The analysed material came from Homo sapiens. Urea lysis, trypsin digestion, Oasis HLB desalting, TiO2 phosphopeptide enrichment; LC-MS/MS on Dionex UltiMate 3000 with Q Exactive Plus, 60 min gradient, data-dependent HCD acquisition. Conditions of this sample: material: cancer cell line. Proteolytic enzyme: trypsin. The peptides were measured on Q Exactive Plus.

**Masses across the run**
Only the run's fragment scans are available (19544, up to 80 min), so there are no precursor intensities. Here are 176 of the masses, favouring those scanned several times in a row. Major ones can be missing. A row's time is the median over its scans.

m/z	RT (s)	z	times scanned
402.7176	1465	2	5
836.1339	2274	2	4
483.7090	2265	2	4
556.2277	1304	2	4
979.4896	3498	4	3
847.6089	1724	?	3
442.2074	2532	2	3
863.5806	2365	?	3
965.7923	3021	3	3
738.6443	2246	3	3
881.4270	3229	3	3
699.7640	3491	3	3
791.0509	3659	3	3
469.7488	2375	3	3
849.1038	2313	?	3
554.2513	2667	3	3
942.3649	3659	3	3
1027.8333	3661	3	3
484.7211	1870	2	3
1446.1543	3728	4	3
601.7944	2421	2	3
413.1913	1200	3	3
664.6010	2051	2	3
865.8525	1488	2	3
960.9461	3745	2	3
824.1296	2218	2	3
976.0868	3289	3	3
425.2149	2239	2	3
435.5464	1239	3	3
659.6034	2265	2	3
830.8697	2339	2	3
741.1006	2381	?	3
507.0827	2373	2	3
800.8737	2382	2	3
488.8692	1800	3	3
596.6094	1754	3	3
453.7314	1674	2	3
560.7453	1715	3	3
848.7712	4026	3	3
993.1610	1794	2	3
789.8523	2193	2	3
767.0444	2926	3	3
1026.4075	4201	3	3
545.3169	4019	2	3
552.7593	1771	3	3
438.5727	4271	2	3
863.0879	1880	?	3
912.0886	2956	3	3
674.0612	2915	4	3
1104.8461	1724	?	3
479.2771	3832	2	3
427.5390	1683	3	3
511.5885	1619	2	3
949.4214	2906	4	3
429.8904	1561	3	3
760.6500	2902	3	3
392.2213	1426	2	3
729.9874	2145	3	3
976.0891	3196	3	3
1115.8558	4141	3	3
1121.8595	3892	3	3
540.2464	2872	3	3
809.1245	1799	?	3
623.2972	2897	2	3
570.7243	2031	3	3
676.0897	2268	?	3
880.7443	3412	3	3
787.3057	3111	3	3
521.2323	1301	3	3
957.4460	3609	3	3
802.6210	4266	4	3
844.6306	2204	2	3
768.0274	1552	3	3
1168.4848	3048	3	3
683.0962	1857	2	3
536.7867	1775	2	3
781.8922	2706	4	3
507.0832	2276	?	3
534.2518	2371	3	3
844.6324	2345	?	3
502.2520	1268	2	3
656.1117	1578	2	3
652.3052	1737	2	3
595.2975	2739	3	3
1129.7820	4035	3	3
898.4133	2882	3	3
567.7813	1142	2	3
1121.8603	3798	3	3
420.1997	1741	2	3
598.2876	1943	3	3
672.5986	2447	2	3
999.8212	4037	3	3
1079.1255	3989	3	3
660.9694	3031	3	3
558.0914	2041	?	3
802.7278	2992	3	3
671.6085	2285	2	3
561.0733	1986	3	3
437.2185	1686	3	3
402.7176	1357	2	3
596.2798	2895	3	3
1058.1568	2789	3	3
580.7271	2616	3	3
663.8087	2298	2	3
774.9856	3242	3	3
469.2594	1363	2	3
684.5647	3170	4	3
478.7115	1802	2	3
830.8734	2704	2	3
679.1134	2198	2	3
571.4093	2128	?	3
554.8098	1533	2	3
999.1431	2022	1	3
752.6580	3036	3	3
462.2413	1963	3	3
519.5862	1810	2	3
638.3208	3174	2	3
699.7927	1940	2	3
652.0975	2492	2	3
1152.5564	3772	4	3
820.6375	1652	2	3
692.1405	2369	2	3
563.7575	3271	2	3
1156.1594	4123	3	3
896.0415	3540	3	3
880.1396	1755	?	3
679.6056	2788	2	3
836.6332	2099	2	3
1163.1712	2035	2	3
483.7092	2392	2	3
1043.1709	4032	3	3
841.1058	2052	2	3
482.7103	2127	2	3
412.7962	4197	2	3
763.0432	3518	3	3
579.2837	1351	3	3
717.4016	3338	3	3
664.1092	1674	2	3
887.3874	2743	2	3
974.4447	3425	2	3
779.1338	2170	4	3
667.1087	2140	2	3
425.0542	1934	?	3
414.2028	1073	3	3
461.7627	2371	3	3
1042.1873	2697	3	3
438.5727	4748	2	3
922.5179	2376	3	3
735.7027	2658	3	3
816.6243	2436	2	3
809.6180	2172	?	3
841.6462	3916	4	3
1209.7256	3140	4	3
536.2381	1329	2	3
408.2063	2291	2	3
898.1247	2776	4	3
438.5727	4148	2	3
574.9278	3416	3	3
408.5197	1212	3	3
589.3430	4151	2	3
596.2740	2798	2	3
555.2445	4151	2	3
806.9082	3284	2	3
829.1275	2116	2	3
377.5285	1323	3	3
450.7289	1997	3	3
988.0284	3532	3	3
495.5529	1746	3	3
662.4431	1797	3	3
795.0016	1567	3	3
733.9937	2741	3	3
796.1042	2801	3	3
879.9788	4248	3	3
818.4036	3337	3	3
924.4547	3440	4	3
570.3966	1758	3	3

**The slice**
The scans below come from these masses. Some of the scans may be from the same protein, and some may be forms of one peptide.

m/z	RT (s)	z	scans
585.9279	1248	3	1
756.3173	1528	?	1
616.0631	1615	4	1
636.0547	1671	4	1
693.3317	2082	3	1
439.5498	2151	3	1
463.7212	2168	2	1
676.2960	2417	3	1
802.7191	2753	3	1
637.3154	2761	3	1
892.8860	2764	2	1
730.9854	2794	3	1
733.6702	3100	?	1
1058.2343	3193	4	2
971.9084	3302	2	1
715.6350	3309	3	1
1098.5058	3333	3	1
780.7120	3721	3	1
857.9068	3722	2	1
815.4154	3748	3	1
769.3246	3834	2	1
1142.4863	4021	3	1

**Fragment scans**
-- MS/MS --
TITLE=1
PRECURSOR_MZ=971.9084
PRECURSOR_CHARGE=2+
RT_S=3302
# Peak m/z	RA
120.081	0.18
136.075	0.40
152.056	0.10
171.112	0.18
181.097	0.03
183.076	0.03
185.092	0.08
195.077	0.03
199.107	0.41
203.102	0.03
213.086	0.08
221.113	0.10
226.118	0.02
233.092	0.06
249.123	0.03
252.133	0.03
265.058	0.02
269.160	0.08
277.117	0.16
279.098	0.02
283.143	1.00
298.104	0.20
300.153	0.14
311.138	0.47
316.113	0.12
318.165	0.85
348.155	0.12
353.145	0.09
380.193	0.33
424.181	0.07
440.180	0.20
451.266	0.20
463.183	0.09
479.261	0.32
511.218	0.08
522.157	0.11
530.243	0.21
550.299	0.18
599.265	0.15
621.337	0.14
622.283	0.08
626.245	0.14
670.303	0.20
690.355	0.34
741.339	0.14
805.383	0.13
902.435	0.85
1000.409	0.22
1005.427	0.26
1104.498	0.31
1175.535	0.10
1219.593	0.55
Proposed peptides:
1) YFEADPPGQVAAS[+79.9663]PDPTT | 99%
Peaks accounted for: {"221.113": "y2", "318.165": "y3", "530.243": "y5", "311.138": "b2", "440.180": "b3", "511.218": "b4", "626.245": "b5", "1005.427": "b9", "1104.498": "b10", "1175.535": "b11", "203.102": "y2-H2O", "300.153": "y3-H2O", "599.265": "y6-H3PO4", "670.303": "y7-H3PO4", "741.339": "y8-H3PO4", "1219.593": "y13-H3PO4", "283.143": "a2", "171.112": "internal VA", "181.097": "internal PT-H2O", "185.092": "internal DP-CO", "199.107": "internal PT", "213.086": "internal DP", "249.123": "internal FE-CO", "252.133": "internal PPG", "265.058": "internal S[+79.9663]P", "277.117": "internal FE", "298.104": "internal EAD-H2O", "316.113": "internal EAD", "348.155": "internal FEA", "380.193": "internal PPGQ", "463.183": "internal FEAD", "479.261": "internal PPGQV", "550.299": "internal PPGQVA", "120.081": "imm(F)", "136.075": "imm(Y)"}

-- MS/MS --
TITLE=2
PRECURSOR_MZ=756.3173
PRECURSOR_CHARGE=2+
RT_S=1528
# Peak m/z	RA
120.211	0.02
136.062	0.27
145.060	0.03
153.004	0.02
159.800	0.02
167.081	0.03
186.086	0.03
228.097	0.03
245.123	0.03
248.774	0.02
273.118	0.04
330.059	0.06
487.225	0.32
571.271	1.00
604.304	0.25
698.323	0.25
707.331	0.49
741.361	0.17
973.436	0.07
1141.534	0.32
Proposed peptides:
1) AGGSPAS[+79.9663]YHGSTSPR | 90%
Peaks accounted for: {"604.304": "y6", "741.361": "y7", "186.086": "b3", "273.118": "b4", "973.436": "y9-H3PO4", "487.225": "y9-H3PO4 2+", "1141.534": "y11-H3PO4", "571.271": "y11-H3PO4 2+", "245.123": "a4", "707.331": "parent-H3PO4 2+", "145.060": "internal GS"}

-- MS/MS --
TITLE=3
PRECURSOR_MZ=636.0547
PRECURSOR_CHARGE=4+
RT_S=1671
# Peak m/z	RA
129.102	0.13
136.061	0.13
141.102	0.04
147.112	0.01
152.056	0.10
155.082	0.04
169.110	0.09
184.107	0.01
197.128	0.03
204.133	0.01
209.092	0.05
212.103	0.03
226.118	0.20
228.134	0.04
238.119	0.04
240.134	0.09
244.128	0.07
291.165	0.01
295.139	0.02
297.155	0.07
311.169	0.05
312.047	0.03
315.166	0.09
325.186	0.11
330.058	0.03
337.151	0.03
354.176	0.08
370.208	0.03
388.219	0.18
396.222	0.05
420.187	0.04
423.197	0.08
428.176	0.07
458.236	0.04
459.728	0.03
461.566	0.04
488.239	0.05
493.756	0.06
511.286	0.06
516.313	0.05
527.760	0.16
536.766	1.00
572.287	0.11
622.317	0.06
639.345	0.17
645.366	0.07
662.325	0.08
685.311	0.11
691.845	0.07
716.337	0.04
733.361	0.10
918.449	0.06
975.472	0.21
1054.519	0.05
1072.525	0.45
Proposed peptides:
1) DKAPVQPQQS[+79.9663]PAAAPGGTDEKPSGK | 99%
Peaks accounted for: {"147.112": "y1", "204.133": "y2", "291.165": "y3", "388.219": "y4", "516.313": "y5", "918.449": "y9", "459.728": "y9 2+", "975.472": "y10", "488.239": "y10 2+", "1072.525": "y11", "536.766": "y11 2+", "572.287": "y12 2+", "691.845": "y15 2+", "461.566": "y15 3+", "244.128": "b2", "315.166": "b3", "511.286": "b5", "639.345": "b6", "129.102": "y1-H2O", "370.208": "y4-H2O", "1054.519": "y11-H2O", "527.760": "y11-H2O 2+", "226.118": "b2-H2O", "297.155": "b3-H2O", "622.317": "b6-NH3", "311.169": "b6-H2O 2+", "155.082": "internal PG", "197.128": "internal PV", "212.103": "internal PGG", "228.134": "internal VQ", "240.134": "internal PAA", "325.186": "internal PVQ", "354.176": "internal QPQ", "396.222": "internal APVQ", "428.176": "internal PGGTD"}

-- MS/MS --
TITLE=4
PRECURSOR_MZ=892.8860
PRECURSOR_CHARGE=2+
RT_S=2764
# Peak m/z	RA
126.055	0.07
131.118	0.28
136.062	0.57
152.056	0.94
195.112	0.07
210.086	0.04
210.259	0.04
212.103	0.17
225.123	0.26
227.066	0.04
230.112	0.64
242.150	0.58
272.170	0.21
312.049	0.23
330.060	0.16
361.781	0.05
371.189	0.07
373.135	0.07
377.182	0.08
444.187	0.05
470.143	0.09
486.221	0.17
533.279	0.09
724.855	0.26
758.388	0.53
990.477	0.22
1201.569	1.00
Proposed peptides:
1) LQEDPNYS[+79.9663]PQRFPN | 99%
Peaks accounted for: {"230.112": "y2", "377.182": "y3", "533.279": "y4", "758.388": "y6", "242.150": "b2", "371.189": "b3", "486.221": "b4", "212.103": "y2-H2O", "990.477": "y8-H3PO4", "1201.569": "y10-H3PO4", "225.123": "b2-NH3", "373.135": "internal QED"}

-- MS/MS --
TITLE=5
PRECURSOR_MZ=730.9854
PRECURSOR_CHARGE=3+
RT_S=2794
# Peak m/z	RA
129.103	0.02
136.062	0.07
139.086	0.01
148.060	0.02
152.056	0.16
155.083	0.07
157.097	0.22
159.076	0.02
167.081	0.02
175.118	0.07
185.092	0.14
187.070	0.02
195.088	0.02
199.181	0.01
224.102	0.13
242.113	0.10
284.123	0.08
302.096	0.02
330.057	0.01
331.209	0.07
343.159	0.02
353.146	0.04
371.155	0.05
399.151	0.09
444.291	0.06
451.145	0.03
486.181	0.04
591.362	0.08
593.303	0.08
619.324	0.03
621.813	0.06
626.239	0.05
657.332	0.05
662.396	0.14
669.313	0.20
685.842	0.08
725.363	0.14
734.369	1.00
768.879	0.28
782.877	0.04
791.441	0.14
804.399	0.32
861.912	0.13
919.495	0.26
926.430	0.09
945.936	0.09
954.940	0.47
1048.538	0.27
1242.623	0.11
Proposed peptides:
1) SPGEDAS[+79.9663]PGAGHEQEAFLGVR | 99%
Peaks accounted for: {"175.118": "y1", "331.209": "y3", "444.291": "y4", "591.362": "y5", "662.396": "y6", "791.441": "y7", "919.495": "y8", "1048.538": "y9", "593.303": "y10 2+", "1242.623": "y11", "621.813": "y11 2+", "657.332": "y12 2+", "685.842": "y13 2+", "734.369": "y14 2+", "185.092": "b2", "242.113": "b3", "371.155": "b4", "486.181": "b5", "725.363": "y14-H2O 2+", "768.879": "y15-H3PO4 2+", "804.399": "y16-H3PO4 2+", "861.912": "y17-H3PO4 2+", "926.430": "y18-H3PO4 2+", "954.940": "y19-H3PO4 2+", "167.081": "b2-H2O", "224.102": "b3-H2O", "353.146": "b4-H2O", "626.239": "b7-H3PO4", "157.097": "a2", "343.159": "a4", "155.083": "internal PG", "159.076": "internal GE-CO", "187.070": "internal GE", "195.088": "internal GH", "284.123": "internal PGE", "302.096": "internal GED", "399.151": "internal PGED"}

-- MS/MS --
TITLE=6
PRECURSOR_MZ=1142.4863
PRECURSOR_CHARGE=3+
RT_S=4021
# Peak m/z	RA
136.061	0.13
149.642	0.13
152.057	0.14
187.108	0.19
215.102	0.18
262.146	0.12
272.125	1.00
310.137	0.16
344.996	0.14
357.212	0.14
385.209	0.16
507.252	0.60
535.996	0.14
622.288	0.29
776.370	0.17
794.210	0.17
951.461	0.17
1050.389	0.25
Proposed peptides:
1) DVGLPPDSASTALSSELESSSFVDS[+79.9663]DEDGSTSR picked at isotope +1 | 55%
Peaks accounted for: {"262.146": "y2", "507.252": "y5", "622.288": "y6", "215.102": "b2", "272.125": "b3", "385.209": "b4", "1050.389": "y10-H3PO4", "187.108": "a2", "357.212": "a4"}

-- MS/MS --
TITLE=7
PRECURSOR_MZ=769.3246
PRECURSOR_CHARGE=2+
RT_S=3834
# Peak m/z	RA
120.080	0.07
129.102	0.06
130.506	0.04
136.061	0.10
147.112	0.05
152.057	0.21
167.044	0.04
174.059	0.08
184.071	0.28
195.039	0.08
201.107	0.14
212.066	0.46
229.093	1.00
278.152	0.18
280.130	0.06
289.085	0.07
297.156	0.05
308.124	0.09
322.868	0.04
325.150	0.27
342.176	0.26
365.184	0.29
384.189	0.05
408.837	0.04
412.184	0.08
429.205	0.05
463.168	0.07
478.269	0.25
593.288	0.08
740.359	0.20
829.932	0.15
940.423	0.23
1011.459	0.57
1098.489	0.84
Proposed peptides:
1) NNLSAS[+79.9663]MFDLSMK | 99%
Peaks accounted for: {"147.112": "y1", "278.152": "y2", "365.184": "y3", "478.269": "y4", "593.288": "y5", "740.359": "y6", "229.093": "b2", "342.176": "b3", "429.205": "b4", "129.102": "y1-H2O", "940.423": "y8-H3PO4", "1011.459": "y9-H3PO4", "1098.489": "y10-H3PO4", "212.066": "b2-NH3", "325.150": "b3-NH3", "412.184": "b4-NH3", "120.080": "imm(F)"}

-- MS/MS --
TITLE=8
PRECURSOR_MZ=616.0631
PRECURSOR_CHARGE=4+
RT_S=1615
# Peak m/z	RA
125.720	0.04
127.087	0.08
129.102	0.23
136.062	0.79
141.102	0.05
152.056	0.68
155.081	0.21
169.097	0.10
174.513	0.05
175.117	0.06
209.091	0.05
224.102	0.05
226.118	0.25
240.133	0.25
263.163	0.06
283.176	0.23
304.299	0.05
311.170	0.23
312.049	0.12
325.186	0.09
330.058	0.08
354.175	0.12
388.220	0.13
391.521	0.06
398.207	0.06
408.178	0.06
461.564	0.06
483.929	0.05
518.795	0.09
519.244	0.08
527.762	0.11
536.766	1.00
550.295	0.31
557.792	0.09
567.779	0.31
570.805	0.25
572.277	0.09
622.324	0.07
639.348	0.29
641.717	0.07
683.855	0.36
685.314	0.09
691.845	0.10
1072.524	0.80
Against scan 3, the neutral mass is about 79.97 Da lighter. Shared peaks include scan 3's b6, y4, y11, y11 2+, y12 2+, y15 2+ and y15 3+.
Proposed peptides:
1) DKAPVQPQQSPAAAPGGTDEKPSGK | 60%
Peaks accounted for: {"388.220": "y4", "1072.524": "y11", "536.766": "y11 2+", "572.277": "y12 2+", "691.845": "y15 2+", "461.564": "y15 3+", "639.348": "b6", "129.102": "y1-H2O", "527.762": "y11-H2O 2+", "226.118": "b2-H2O", "622.324": "b6-NH3", "311.170": "b6-H2O 2+", "240.133": "internal PAA", "325.186": "internal PVQ", "354.175": "internal QPQ", "550.295": "internal PVQPQ"}

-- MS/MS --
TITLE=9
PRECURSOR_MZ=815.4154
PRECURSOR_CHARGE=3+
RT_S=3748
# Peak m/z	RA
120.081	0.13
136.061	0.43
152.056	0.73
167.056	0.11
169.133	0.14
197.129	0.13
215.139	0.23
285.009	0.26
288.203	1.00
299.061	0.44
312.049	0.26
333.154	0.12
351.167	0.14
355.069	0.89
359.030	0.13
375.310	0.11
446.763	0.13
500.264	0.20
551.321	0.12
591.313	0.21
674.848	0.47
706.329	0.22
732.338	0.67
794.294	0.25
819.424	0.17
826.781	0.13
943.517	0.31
Proposed peptides:
1) TPTISPVITAPPSS[+79.9663]PVLDTSDIR | 65%
2) TPTISPVITAPPS[+79.9663]SPVLDTSDIR | 20%
The peaks do not settle the modification site.
Peaks accounted for, taking the likeliest candidate: {"288.203": "y2", "591.313": "y5", "706.329": "y6", "819.424": "y7", "732.338": "y13 2+", "500.264": "b5"}

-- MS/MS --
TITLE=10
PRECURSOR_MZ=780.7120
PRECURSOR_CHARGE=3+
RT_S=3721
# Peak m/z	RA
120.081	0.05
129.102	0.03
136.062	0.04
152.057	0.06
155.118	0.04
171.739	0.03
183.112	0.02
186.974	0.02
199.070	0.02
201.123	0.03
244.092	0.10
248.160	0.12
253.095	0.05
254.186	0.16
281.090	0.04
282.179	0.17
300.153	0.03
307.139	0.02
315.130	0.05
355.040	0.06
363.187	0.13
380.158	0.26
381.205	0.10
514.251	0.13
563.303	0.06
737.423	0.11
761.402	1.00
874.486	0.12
Proposed peptides:
1) S[+79.9663]LVLENVTDTAQDIPTTVDTK | 90%
Peaks accounted for: {"248.160": "y2", "363.187": "y3", "563.303": "y5", "761.402": "y7", "381.205": "y7 2+", "874.486": "y8", "281.090": "b2", "380.158": "b3", "129.102": "y1-H2O", "183.112": "b2-H3PO4", "282.179": "b3-H3PO4", "737.423": "b7-H3PO4", "253.095": "a2", "201.123": "internal VT", "244.092": "internal EN", "300.153": "internal PTT", "315.130": "internal AQD", "514.251": "internal PTTVD"}

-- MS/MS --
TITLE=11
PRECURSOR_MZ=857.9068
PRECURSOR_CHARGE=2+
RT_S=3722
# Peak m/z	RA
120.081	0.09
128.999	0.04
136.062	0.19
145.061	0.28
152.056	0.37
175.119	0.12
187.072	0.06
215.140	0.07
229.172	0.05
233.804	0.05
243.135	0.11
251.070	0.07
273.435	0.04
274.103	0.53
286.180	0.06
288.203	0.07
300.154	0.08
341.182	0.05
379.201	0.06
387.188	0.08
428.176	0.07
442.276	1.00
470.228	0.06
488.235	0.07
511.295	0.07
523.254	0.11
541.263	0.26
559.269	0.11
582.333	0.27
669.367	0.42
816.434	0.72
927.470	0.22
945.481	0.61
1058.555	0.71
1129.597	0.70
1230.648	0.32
Proposed peptides:
1) SGELTALEFSAS[+79.9663]PGLR | 98%
Peaks accounted for: {"175.119": "y1", "288.203": "y2", "442.276": "y4", "145.061": "b2", "274.103": "b3", "387.188": "b4", "488.235": "b5", "559.269": "b6", "511.295": "y5-H3PO4", "582.333": "y6-H3PO4", "669.367": "y7-H3PO4", "816.434": "y8-H3PO4", "945.481": "y9-H3PO4", "1058.555": "y10-H3PO4", "1129.597": "y11-H3PO4", "1230.648": "y12-H3PO4", "470.228": "b5-H2O", "541.263": "b6-H2O", "187.072": "internal GE", "215.140": "internal LT", "243.135": "internal EL", "300.154": "internal GEL", "120.081": "imm(F)"}

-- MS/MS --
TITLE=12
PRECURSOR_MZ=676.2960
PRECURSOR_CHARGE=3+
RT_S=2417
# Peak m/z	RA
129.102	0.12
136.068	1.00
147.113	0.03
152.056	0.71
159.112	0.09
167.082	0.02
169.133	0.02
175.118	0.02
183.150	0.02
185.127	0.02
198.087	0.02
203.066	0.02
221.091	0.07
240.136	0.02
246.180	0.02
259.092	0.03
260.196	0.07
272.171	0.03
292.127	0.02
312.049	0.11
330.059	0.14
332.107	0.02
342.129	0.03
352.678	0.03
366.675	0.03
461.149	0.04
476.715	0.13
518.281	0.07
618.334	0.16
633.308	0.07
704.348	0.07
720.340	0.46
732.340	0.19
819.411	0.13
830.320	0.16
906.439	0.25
Proposed peptides:
1) S[+79.9663]QRYSGAYGASVSDEELK | 50%
2) SQRYS[+79.9663]GAYGASVSDEELK | 45%
The peaks do not settle the modification site.
Peaks accounted for, taking the likeliest candidate: {"147.113": "y1", "260.196": "y2", "518.281": "y4", "633.308": "y5", "720.340": "y6", "819.411": "y7", "906.439": "y8", "830.320": "b7", "129.102": "y1-H2O", "198.087": "b2-H3PO4", "732.340": "b7-H3PO4", "366.675": "b7-H3PO4 2+", "476.715": "b9-H3PO4 2+", "292.127": "internal GAY", "332.107": "internal SDE", "461.149": "internal SDEE"}

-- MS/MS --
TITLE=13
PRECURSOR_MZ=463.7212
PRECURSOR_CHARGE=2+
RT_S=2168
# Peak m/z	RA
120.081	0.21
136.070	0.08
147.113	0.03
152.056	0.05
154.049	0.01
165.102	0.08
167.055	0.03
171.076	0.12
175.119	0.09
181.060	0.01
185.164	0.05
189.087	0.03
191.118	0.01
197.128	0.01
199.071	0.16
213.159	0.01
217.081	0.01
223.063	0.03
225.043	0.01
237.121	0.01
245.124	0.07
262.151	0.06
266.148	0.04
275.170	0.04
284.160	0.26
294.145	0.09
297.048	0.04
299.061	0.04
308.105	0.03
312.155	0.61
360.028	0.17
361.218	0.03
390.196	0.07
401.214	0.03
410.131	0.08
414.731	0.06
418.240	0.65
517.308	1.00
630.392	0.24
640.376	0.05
Proposed peptides:
1) S[+79.9663]EIVGVSR | 99%
Peaks accounted for: {"175.119": "y1", "262.151": "y2", "361.218": "y3", "418.240": "y4", "517.308": "y5", "630.392": "y6", "297.048": "b2", "410.131": "b3", "245.124": "y2-NH3", "401.214": "y4-NH3", "199.071": "b2-H3PO4", "312.155": "b3-H3PO4", "414.731": "parent-H3PO4 2+", "185.164": "internal IV-CO", "213.159": "internal IV"}

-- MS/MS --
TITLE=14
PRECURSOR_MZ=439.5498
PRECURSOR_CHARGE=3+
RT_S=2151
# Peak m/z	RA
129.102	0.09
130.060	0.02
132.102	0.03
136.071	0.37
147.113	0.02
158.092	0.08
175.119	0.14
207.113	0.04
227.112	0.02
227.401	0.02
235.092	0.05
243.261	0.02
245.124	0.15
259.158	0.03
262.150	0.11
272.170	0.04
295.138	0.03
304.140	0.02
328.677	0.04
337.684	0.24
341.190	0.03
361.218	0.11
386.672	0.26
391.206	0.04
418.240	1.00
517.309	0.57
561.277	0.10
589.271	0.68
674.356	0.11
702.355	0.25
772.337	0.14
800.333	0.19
Compared with scan 13, this peptide measures about 390.20 Da heavier. Recurring here: scan 13's y1, y2, y3, y4 and y5. Moved by the same mass: scan 13's b3 to 800.333 (b6 here).
Proposed peptides:
1) YARS[+79.9663]EIVGVSR | 99%
Peaks accounted for: {"175.119": "y1", "262.150": "y2", "361.218": "y3", "418.240": "y4", "517.309": "y5", "259.158": "y5 2+", "391.206": "b3", "800.333": "b6", "158.092": "y1-NH3", "245.124": "y2-NH3", "589.271": "b5-H3PO4", "295.138": "b5-H3PO4 2+", "702.355": "b6-H3PO4", "207.113": "a2", "772.337": "a6"}

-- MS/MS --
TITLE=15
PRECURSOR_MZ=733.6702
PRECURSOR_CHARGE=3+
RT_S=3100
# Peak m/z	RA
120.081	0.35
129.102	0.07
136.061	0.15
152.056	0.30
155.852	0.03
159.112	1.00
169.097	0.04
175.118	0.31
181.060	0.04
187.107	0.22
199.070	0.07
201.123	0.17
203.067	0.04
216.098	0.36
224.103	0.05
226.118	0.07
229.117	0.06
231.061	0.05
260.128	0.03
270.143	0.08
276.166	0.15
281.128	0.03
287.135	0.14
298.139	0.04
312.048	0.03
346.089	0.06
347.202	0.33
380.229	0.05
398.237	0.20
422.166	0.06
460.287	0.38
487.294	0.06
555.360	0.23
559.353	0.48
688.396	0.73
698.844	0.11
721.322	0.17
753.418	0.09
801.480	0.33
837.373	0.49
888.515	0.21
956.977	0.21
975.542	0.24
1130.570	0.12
Proposed peptides:
1) SQATS[+79.9663]PGQTNGDSSLEVLATR | 75%
2) SQATSPGQT[+79.9663]NGDSSLEVLATR | 15%
3) SQAT[+79.9663]SPGQTNGDSSLEVLATR | 10%
The peaks do not settle the modification site.
Peaks accounted for, taking the likeliest candidate: {"175.118": "y1", "276.166": "y2", "347.202": "y3", "460.287": "y4", "559.353": "y5", "688.396": "y6", "801.480": "y7", "888.515": "y8", "975.542": "y9", "216.098": "b2", "287.135": "b3", "1130.570": "y11-NH3", "199.070": "b2-NH3", "201.123": "internal SL", "203.067": "internal DS", "229.117": "internal EV"}

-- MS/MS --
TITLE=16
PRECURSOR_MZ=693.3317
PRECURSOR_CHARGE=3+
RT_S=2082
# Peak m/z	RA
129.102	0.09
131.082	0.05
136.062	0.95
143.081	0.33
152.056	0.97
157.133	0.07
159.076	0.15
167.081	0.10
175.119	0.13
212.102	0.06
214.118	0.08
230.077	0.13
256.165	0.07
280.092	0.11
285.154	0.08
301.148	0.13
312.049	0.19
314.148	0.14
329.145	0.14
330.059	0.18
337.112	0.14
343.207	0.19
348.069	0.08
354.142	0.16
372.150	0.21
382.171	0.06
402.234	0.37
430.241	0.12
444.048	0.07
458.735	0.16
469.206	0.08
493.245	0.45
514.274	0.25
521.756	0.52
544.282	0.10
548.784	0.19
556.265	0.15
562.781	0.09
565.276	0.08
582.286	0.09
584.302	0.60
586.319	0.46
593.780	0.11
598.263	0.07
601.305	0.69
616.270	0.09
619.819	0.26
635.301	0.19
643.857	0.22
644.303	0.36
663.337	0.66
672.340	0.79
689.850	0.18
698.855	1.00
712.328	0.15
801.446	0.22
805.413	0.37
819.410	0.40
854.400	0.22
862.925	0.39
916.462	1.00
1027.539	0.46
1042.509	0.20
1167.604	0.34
Proposed peptides:
1) AALDGGVASAAS[+79.9663]PESKPSPGTK | 99%
Peaks accounted for: {"402.234": "y4", "586.319": "y6", "801.446": "y8", "1027.539": "y10", "514.274": "y10 2+", "712.328": "y14 2+", "854.400": "y18 2+", "143.081": "b2", "256.165": "b3", "584.302": "b7", "129.102": "y1-H2O", "548.784": "y11-H3PO4 2+", "1167.604": "y12-H3PO4", "619.819": "y13-H3PO4 2+", "663.337": "y14-H3PO4 2+", "698.855": "y15-H3PO4 2+", "805.413": "y18-H3PO4 2+", "862.925": "y19-H3PO4 2+", "214.118": "internal GGV", "230.077": "internal DGG", "285.154": "internal GGVA", "301.148": "internal ASAA", "329.145": "internal DGGV"}

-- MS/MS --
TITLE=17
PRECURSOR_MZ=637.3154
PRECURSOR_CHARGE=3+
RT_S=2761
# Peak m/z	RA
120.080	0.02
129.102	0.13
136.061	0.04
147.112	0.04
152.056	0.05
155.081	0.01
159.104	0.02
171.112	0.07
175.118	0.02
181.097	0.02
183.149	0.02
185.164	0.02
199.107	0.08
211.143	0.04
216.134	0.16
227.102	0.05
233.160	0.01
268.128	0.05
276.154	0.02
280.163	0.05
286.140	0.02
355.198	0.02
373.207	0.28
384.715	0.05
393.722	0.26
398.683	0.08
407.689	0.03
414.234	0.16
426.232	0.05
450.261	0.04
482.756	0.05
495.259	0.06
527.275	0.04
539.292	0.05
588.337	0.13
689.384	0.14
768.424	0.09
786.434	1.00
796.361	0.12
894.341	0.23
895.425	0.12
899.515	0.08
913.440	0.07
Proposed peptides:
1) TPLSQSMS[+79.9663]VLPTSKPEK | 35%
2) TPLSQS[+79.9663]MSVLPTSKPEK | 35%
3) TPLS[+79.9663]QSMSVLPTSKPEK | 15%
4) T[+79.9663]PLSQSMSVLPTSKPEK | 5%
The peaks do not settle the modification site.
Peaks accounted for, taking the likeliest candidate: {"147.112": "y1", "276.154": "y2", "373.207": "y3", "588.337": "y5", "689.384": "y6", "786.434": "y7", "393.722": "y7 2+", "899.515": "y8", "450.261": "y8 2+", "199.107": "b2", "527.275": "b5", "129.102": "y1-H2O", "355.198": "y3-H2O", "768.424": "y7-H2O", "384.715": "y7-H2O 2+", "181.097": "b2-H2O", "894.341": "b8-H2O", "913.440": "b9-H3PO4", "171.112": "a2", "183.149": "internal PL-CO", "211.143": "internal PL", "216.134": "internal SK", "227.102": "internal PE", "268.128": "internal PTS-H2O", "286.140": "internal PTS", "414.234": "internal PTSK", "426.232": "internal PLSQ"}

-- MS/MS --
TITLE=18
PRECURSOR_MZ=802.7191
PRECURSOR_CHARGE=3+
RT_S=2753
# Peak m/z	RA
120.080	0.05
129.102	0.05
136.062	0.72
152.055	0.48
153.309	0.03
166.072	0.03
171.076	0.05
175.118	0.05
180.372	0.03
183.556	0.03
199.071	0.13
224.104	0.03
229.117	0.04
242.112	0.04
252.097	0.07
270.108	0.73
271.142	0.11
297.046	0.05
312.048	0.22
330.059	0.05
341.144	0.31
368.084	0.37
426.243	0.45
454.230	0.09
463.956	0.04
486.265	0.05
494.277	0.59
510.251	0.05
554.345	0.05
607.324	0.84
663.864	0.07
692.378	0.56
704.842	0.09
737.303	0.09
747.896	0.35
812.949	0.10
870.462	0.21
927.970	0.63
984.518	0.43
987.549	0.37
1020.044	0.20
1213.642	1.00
Proposed peptides:
1) S[+79.9663]EAALDDLQGLPEPQHAKPGPR | 99%
Peaks accounted for: {"175.118": "y1", "426.243": "y4", "554.345": "y5", "987.549": "y9", "494.277": "y9 2+", "1213.642": "y11", "607.324": "y11 2+", "663.864": "y12 2+", "692.378": "y13 2+", "812.949": "y15 2+", "870.462": "y16 2+", "927.970": "y17 2+", "984.518": "y18 2+", "1020.044": "y19 2+", "297.046": "b2", "368.084": "b3", "747.896": "y14-NH3 2+", "199.071": "b2-H3PO4", "270.108": "b3-H3PO4", "341.144": "b4-H3PO4", "454.230": "b5-H3PO4", "229.117": "internal LD"}

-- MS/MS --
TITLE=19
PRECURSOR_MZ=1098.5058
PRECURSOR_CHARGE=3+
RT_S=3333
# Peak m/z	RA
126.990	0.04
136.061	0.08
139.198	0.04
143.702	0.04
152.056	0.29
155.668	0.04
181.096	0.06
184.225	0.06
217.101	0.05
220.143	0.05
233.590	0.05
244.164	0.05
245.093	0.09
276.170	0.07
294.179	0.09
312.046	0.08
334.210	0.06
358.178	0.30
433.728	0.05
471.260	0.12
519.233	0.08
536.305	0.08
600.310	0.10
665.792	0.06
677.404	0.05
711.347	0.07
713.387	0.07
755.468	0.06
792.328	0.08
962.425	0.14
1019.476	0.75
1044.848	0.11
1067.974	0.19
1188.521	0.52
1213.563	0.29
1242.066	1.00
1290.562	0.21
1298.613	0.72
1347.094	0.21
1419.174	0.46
Proposed peptides:
1) M[+15.9949]PLLELGGETTPPLSTERS[+79.9663]PEAVGSEC[+57.0215]PSR | 65%
2) M[+15.9949]PLLELGGETTPPLS[+79.9663]TERSPEAVGSEC[+57.0215]PSR | 15%
3) M[+15.9949]PLLELGGETTPPLST[+79.9663]ERSPEAVGSEC[+57.0215]PSR | 10%
The peaks do not settle the modification site.
Peaks accounted for, taking the likeliest candidate: {"519.233": "y4", "792.328": "y7", "962.425": "y9", "1188.521": "y11", "245.093": "b2", "358.178": "b3", "471.260": "b4", "600.310": "b5", "713.387": "b6", "1019.476": "y19-H3PO4 2+", "1213.563": "y23-H3PO4 2+", "1242.066": "y24-H3PO4 2+", "1298.613": "y25-H3PO4 2+", "181.096": "b2-CH4SO", "294.179": "b3-CH4SO", "536.305": "b5-CH4SO", "1419.174": "b27-H3PO4 2+", "217.101": "a2"}

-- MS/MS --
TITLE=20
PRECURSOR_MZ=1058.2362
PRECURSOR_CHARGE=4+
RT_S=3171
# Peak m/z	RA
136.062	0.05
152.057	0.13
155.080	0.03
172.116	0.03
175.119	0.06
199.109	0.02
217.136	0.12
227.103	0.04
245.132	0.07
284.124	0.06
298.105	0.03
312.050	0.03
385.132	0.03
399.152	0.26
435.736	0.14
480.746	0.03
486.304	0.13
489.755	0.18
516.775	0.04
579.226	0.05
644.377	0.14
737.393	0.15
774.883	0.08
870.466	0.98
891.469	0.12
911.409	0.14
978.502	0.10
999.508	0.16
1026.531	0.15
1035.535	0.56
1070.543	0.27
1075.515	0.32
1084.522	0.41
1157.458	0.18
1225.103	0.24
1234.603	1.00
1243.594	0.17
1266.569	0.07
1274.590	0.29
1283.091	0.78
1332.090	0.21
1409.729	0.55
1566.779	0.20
Proposed peptides:
1) LQHSSALTASVEEGGVPGEDPS[+79.9663]SRPAT[+79.9663]PELAEPESAPTLR | 25%
2) LQHSSALTASVEEGGVPGEDPSS[+79.9663]RPAT[+79.9663]PELAEPESAPTLR | 20%
3) LQHSSALTASVEEGGVPGEDPS[+79.9663]S[+79.9663]RPATPELAEPESAPTLR | 15%
4) LQHSSALT[+79.9663]ASVEEGGVPGEDPSSRPAT[+79.9663]PELAEPESAPTLR | 5%
The peaks do not settle the modification site.
Peaks accounted for, taking the likeliest candidate: {"175.119": "y1", "486.304": "y4", "644.377": "y6", "870.466": "y8", "435.736": "y8 2+", "999.508": "y9", "1070.543": "y10", "1409.729": "y13", "737.393": "b7", "1566.779": "b16", "1084.522": "y20-H3PO4 2+", "891.469": "b9-H2O", "978.502": "b10-H2O", "489.755": "b10-H2O 2+", "774.883": "b16-H2O 2+", "155.080": "internal PG", "199.109": "internal PT", "227.103": "internal PE", "284.124": "internal PGE", "399.152": "internal PGED"}

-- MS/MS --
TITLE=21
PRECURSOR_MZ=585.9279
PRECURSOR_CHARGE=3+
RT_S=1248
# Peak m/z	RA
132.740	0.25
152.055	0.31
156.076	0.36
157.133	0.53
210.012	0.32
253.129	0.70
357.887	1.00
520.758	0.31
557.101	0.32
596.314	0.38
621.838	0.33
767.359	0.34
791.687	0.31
Proposed peptides:
1) ALQHTES[+79.9663]PSETNKPH | 30%
2) ALQHTESPS[+79.9663]ETNKPH | 25%
The peaks do not settle the modification site.
Peaks accounted for, taking the likeliest candidate: {"156.076": "y1", "253.129": "y2", "596.314": "y5", "157.133": "a2"}

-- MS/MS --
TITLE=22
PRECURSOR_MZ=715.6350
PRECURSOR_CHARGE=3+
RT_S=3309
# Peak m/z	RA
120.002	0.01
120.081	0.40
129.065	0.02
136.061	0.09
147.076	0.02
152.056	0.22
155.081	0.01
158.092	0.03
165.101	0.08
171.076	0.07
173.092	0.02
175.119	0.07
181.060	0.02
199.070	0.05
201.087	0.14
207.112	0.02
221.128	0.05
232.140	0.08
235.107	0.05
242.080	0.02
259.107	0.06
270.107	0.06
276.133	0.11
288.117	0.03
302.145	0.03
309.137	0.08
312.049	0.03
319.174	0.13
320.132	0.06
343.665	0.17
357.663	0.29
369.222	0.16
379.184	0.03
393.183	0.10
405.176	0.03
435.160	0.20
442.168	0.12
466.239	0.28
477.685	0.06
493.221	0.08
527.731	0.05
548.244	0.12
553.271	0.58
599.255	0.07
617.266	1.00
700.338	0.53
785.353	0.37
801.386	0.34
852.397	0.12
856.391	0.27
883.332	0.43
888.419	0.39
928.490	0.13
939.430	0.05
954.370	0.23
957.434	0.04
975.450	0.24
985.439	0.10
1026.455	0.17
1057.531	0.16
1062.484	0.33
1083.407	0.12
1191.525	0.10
Proposed peptides:
1) [-17.0265]-QAHDLS[+79.9663]PAAESSSTFSFSGR | 99%
Peaks accounted for: {"175.119": "y1", "232.140": "y2", "319.174": "y3", "466.239": "y4", "553.271": "y5", "700.338": "y6", "801.386": "y7", "888.419": "y8", "975.450": "y9", "1062.484": "y10", "1191.525": "y11", "320.132": "b3", "435.160": "b4", "548.244": "b5", "883.332": "b8", "442.168": "b8 2+", "954.370": "b9", "477.685": "b9 2+", "1083.407": "b10", "158.092": "y1-NH3", "302.145": "y3-NH3", "957.434": "y9-H2O", "152.056": "b3-NH3 2+", "617.266": "b6-H3PO4", "309.137": "b6-H3PO4 2+", "357.663": "b7-H3PO4 2+", "785.353": "b8-H3PO4", "393.183": "b8-H3PO4 2+", "856.391": "b9-H3PO4", "985.439": "b10-H3PO4", "493.221": "b10-H3PO4 2+", "155.081": "a2", "173.092": "internal AE-CO", "201.087": "internal AE", "207.112": "internal FS-CO", "235.107": "internal FS", "270.107": "internal AES-H2O", "288.117": "internal AES", "120.081": "imm(F)"}

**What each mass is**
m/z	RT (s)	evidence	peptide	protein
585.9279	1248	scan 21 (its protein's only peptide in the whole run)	ALQHTES[+79.9663]PSETNKPH (only a guess)	TRIP12, if the peptide is right (rests on one peptide)
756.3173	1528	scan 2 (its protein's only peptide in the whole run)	AGGSPAS[+79.9663]YHGSTSPR	EPN2 (or a close relative) (rests on one peptide)
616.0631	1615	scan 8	DKAPVQPQQSPAAAPGGTDEKPSGK (uncertain)	PSMD2, if the peptide is right
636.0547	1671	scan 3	DKAPVQPQQS[+79.9663]PAAAPGGTDEKPSGK	PSMD2
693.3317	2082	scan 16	AALDGGVASAAS[+79.9663]PESKPSPGTK	CRYBG1
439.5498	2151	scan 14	YARS[+79.9663]EIVGVSR	PKP2
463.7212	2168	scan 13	S[+79.9663]EIVGVSR	PKP2
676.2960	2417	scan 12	S[+79.9663]QRYSGAYGASVSDEELK (site uncertain)	CHCHD3
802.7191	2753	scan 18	S[+79.9663]EAALDDLQGLPEPQHAKPGPR	CRACDL
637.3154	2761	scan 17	TPLSQSMS[+79.9663]VLPTSKPEK (site uncertain)	RAB11FIP1
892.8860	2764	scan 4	LQEDPNYS[+79.9663]PQRFPN	BAG6
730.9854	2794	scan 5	SPGEDAS[+79.9663]PGAGHEQEAFLGVR	CRYBG1
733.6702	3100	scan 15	SQATS[+79.9663]PGQTNGDSSLEVLATR (site uncertain)	PDLIM2
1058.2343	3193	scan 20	LQHSSALTASVEEGGVPGEDPS[+79.9663]SRPAT[+79.9663]PELAEPESAPTLR (only a guess)	CRACDL, if the peptide is right
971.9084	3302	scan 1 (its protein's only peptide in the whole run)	YFEADPPGQVAAS[+79.9663]PDPTT	DNPH1 (rests on one peptide)
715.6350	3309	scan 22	[-17.0265]-QAHDLS[+79.9663]PAAESSSTFSFSGR	SVIL
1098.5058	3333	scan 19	M[+15.9949]PLLELGGETTPPLSTERS[+79.9663]PEAVGSEC[+57.0215]PSR (site uncertain)	CRYBG1
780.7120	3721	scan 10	S[+79.9663]LVLENVTDTAQDIPTTVDTK	CRYBG1
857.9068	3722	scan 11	SGELTALEFSAS[+79.9663]PGLR	ARHGEF5
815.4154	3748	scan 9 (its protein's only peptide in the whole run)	TPTISPVITAPPSS[+79.9663]PVLDTSDIR (site uncertain)	BICD1 (rests on one peptide)
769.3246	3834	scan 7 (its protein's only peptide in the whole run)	NNLSAS[+79.9663]MFDLSMK	RAB11FIP5 (rests on one peptide)
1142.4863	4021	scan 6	DVGLPPDSASTALSSELESSSFVDS[+79.9663]DEDGSTSR picked at isotope +1 (uncertain)	DVL1, if the peptide is right

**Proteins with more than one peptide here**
- Scans 5, 10, 16 and 19: 4 peptides of Beta/gamma crystallin domain-containing protein 1 (CRYBG1, Q9Y4K1). These scans cover residues 274-294, 472-493, 825-845 and 923-952 of its 2131 residues.
- Scans 13 and 14: 2 peptides of Plakophilin-2 (PKP2, Q99959). These scans cover residues 194-204 of its 881 residues.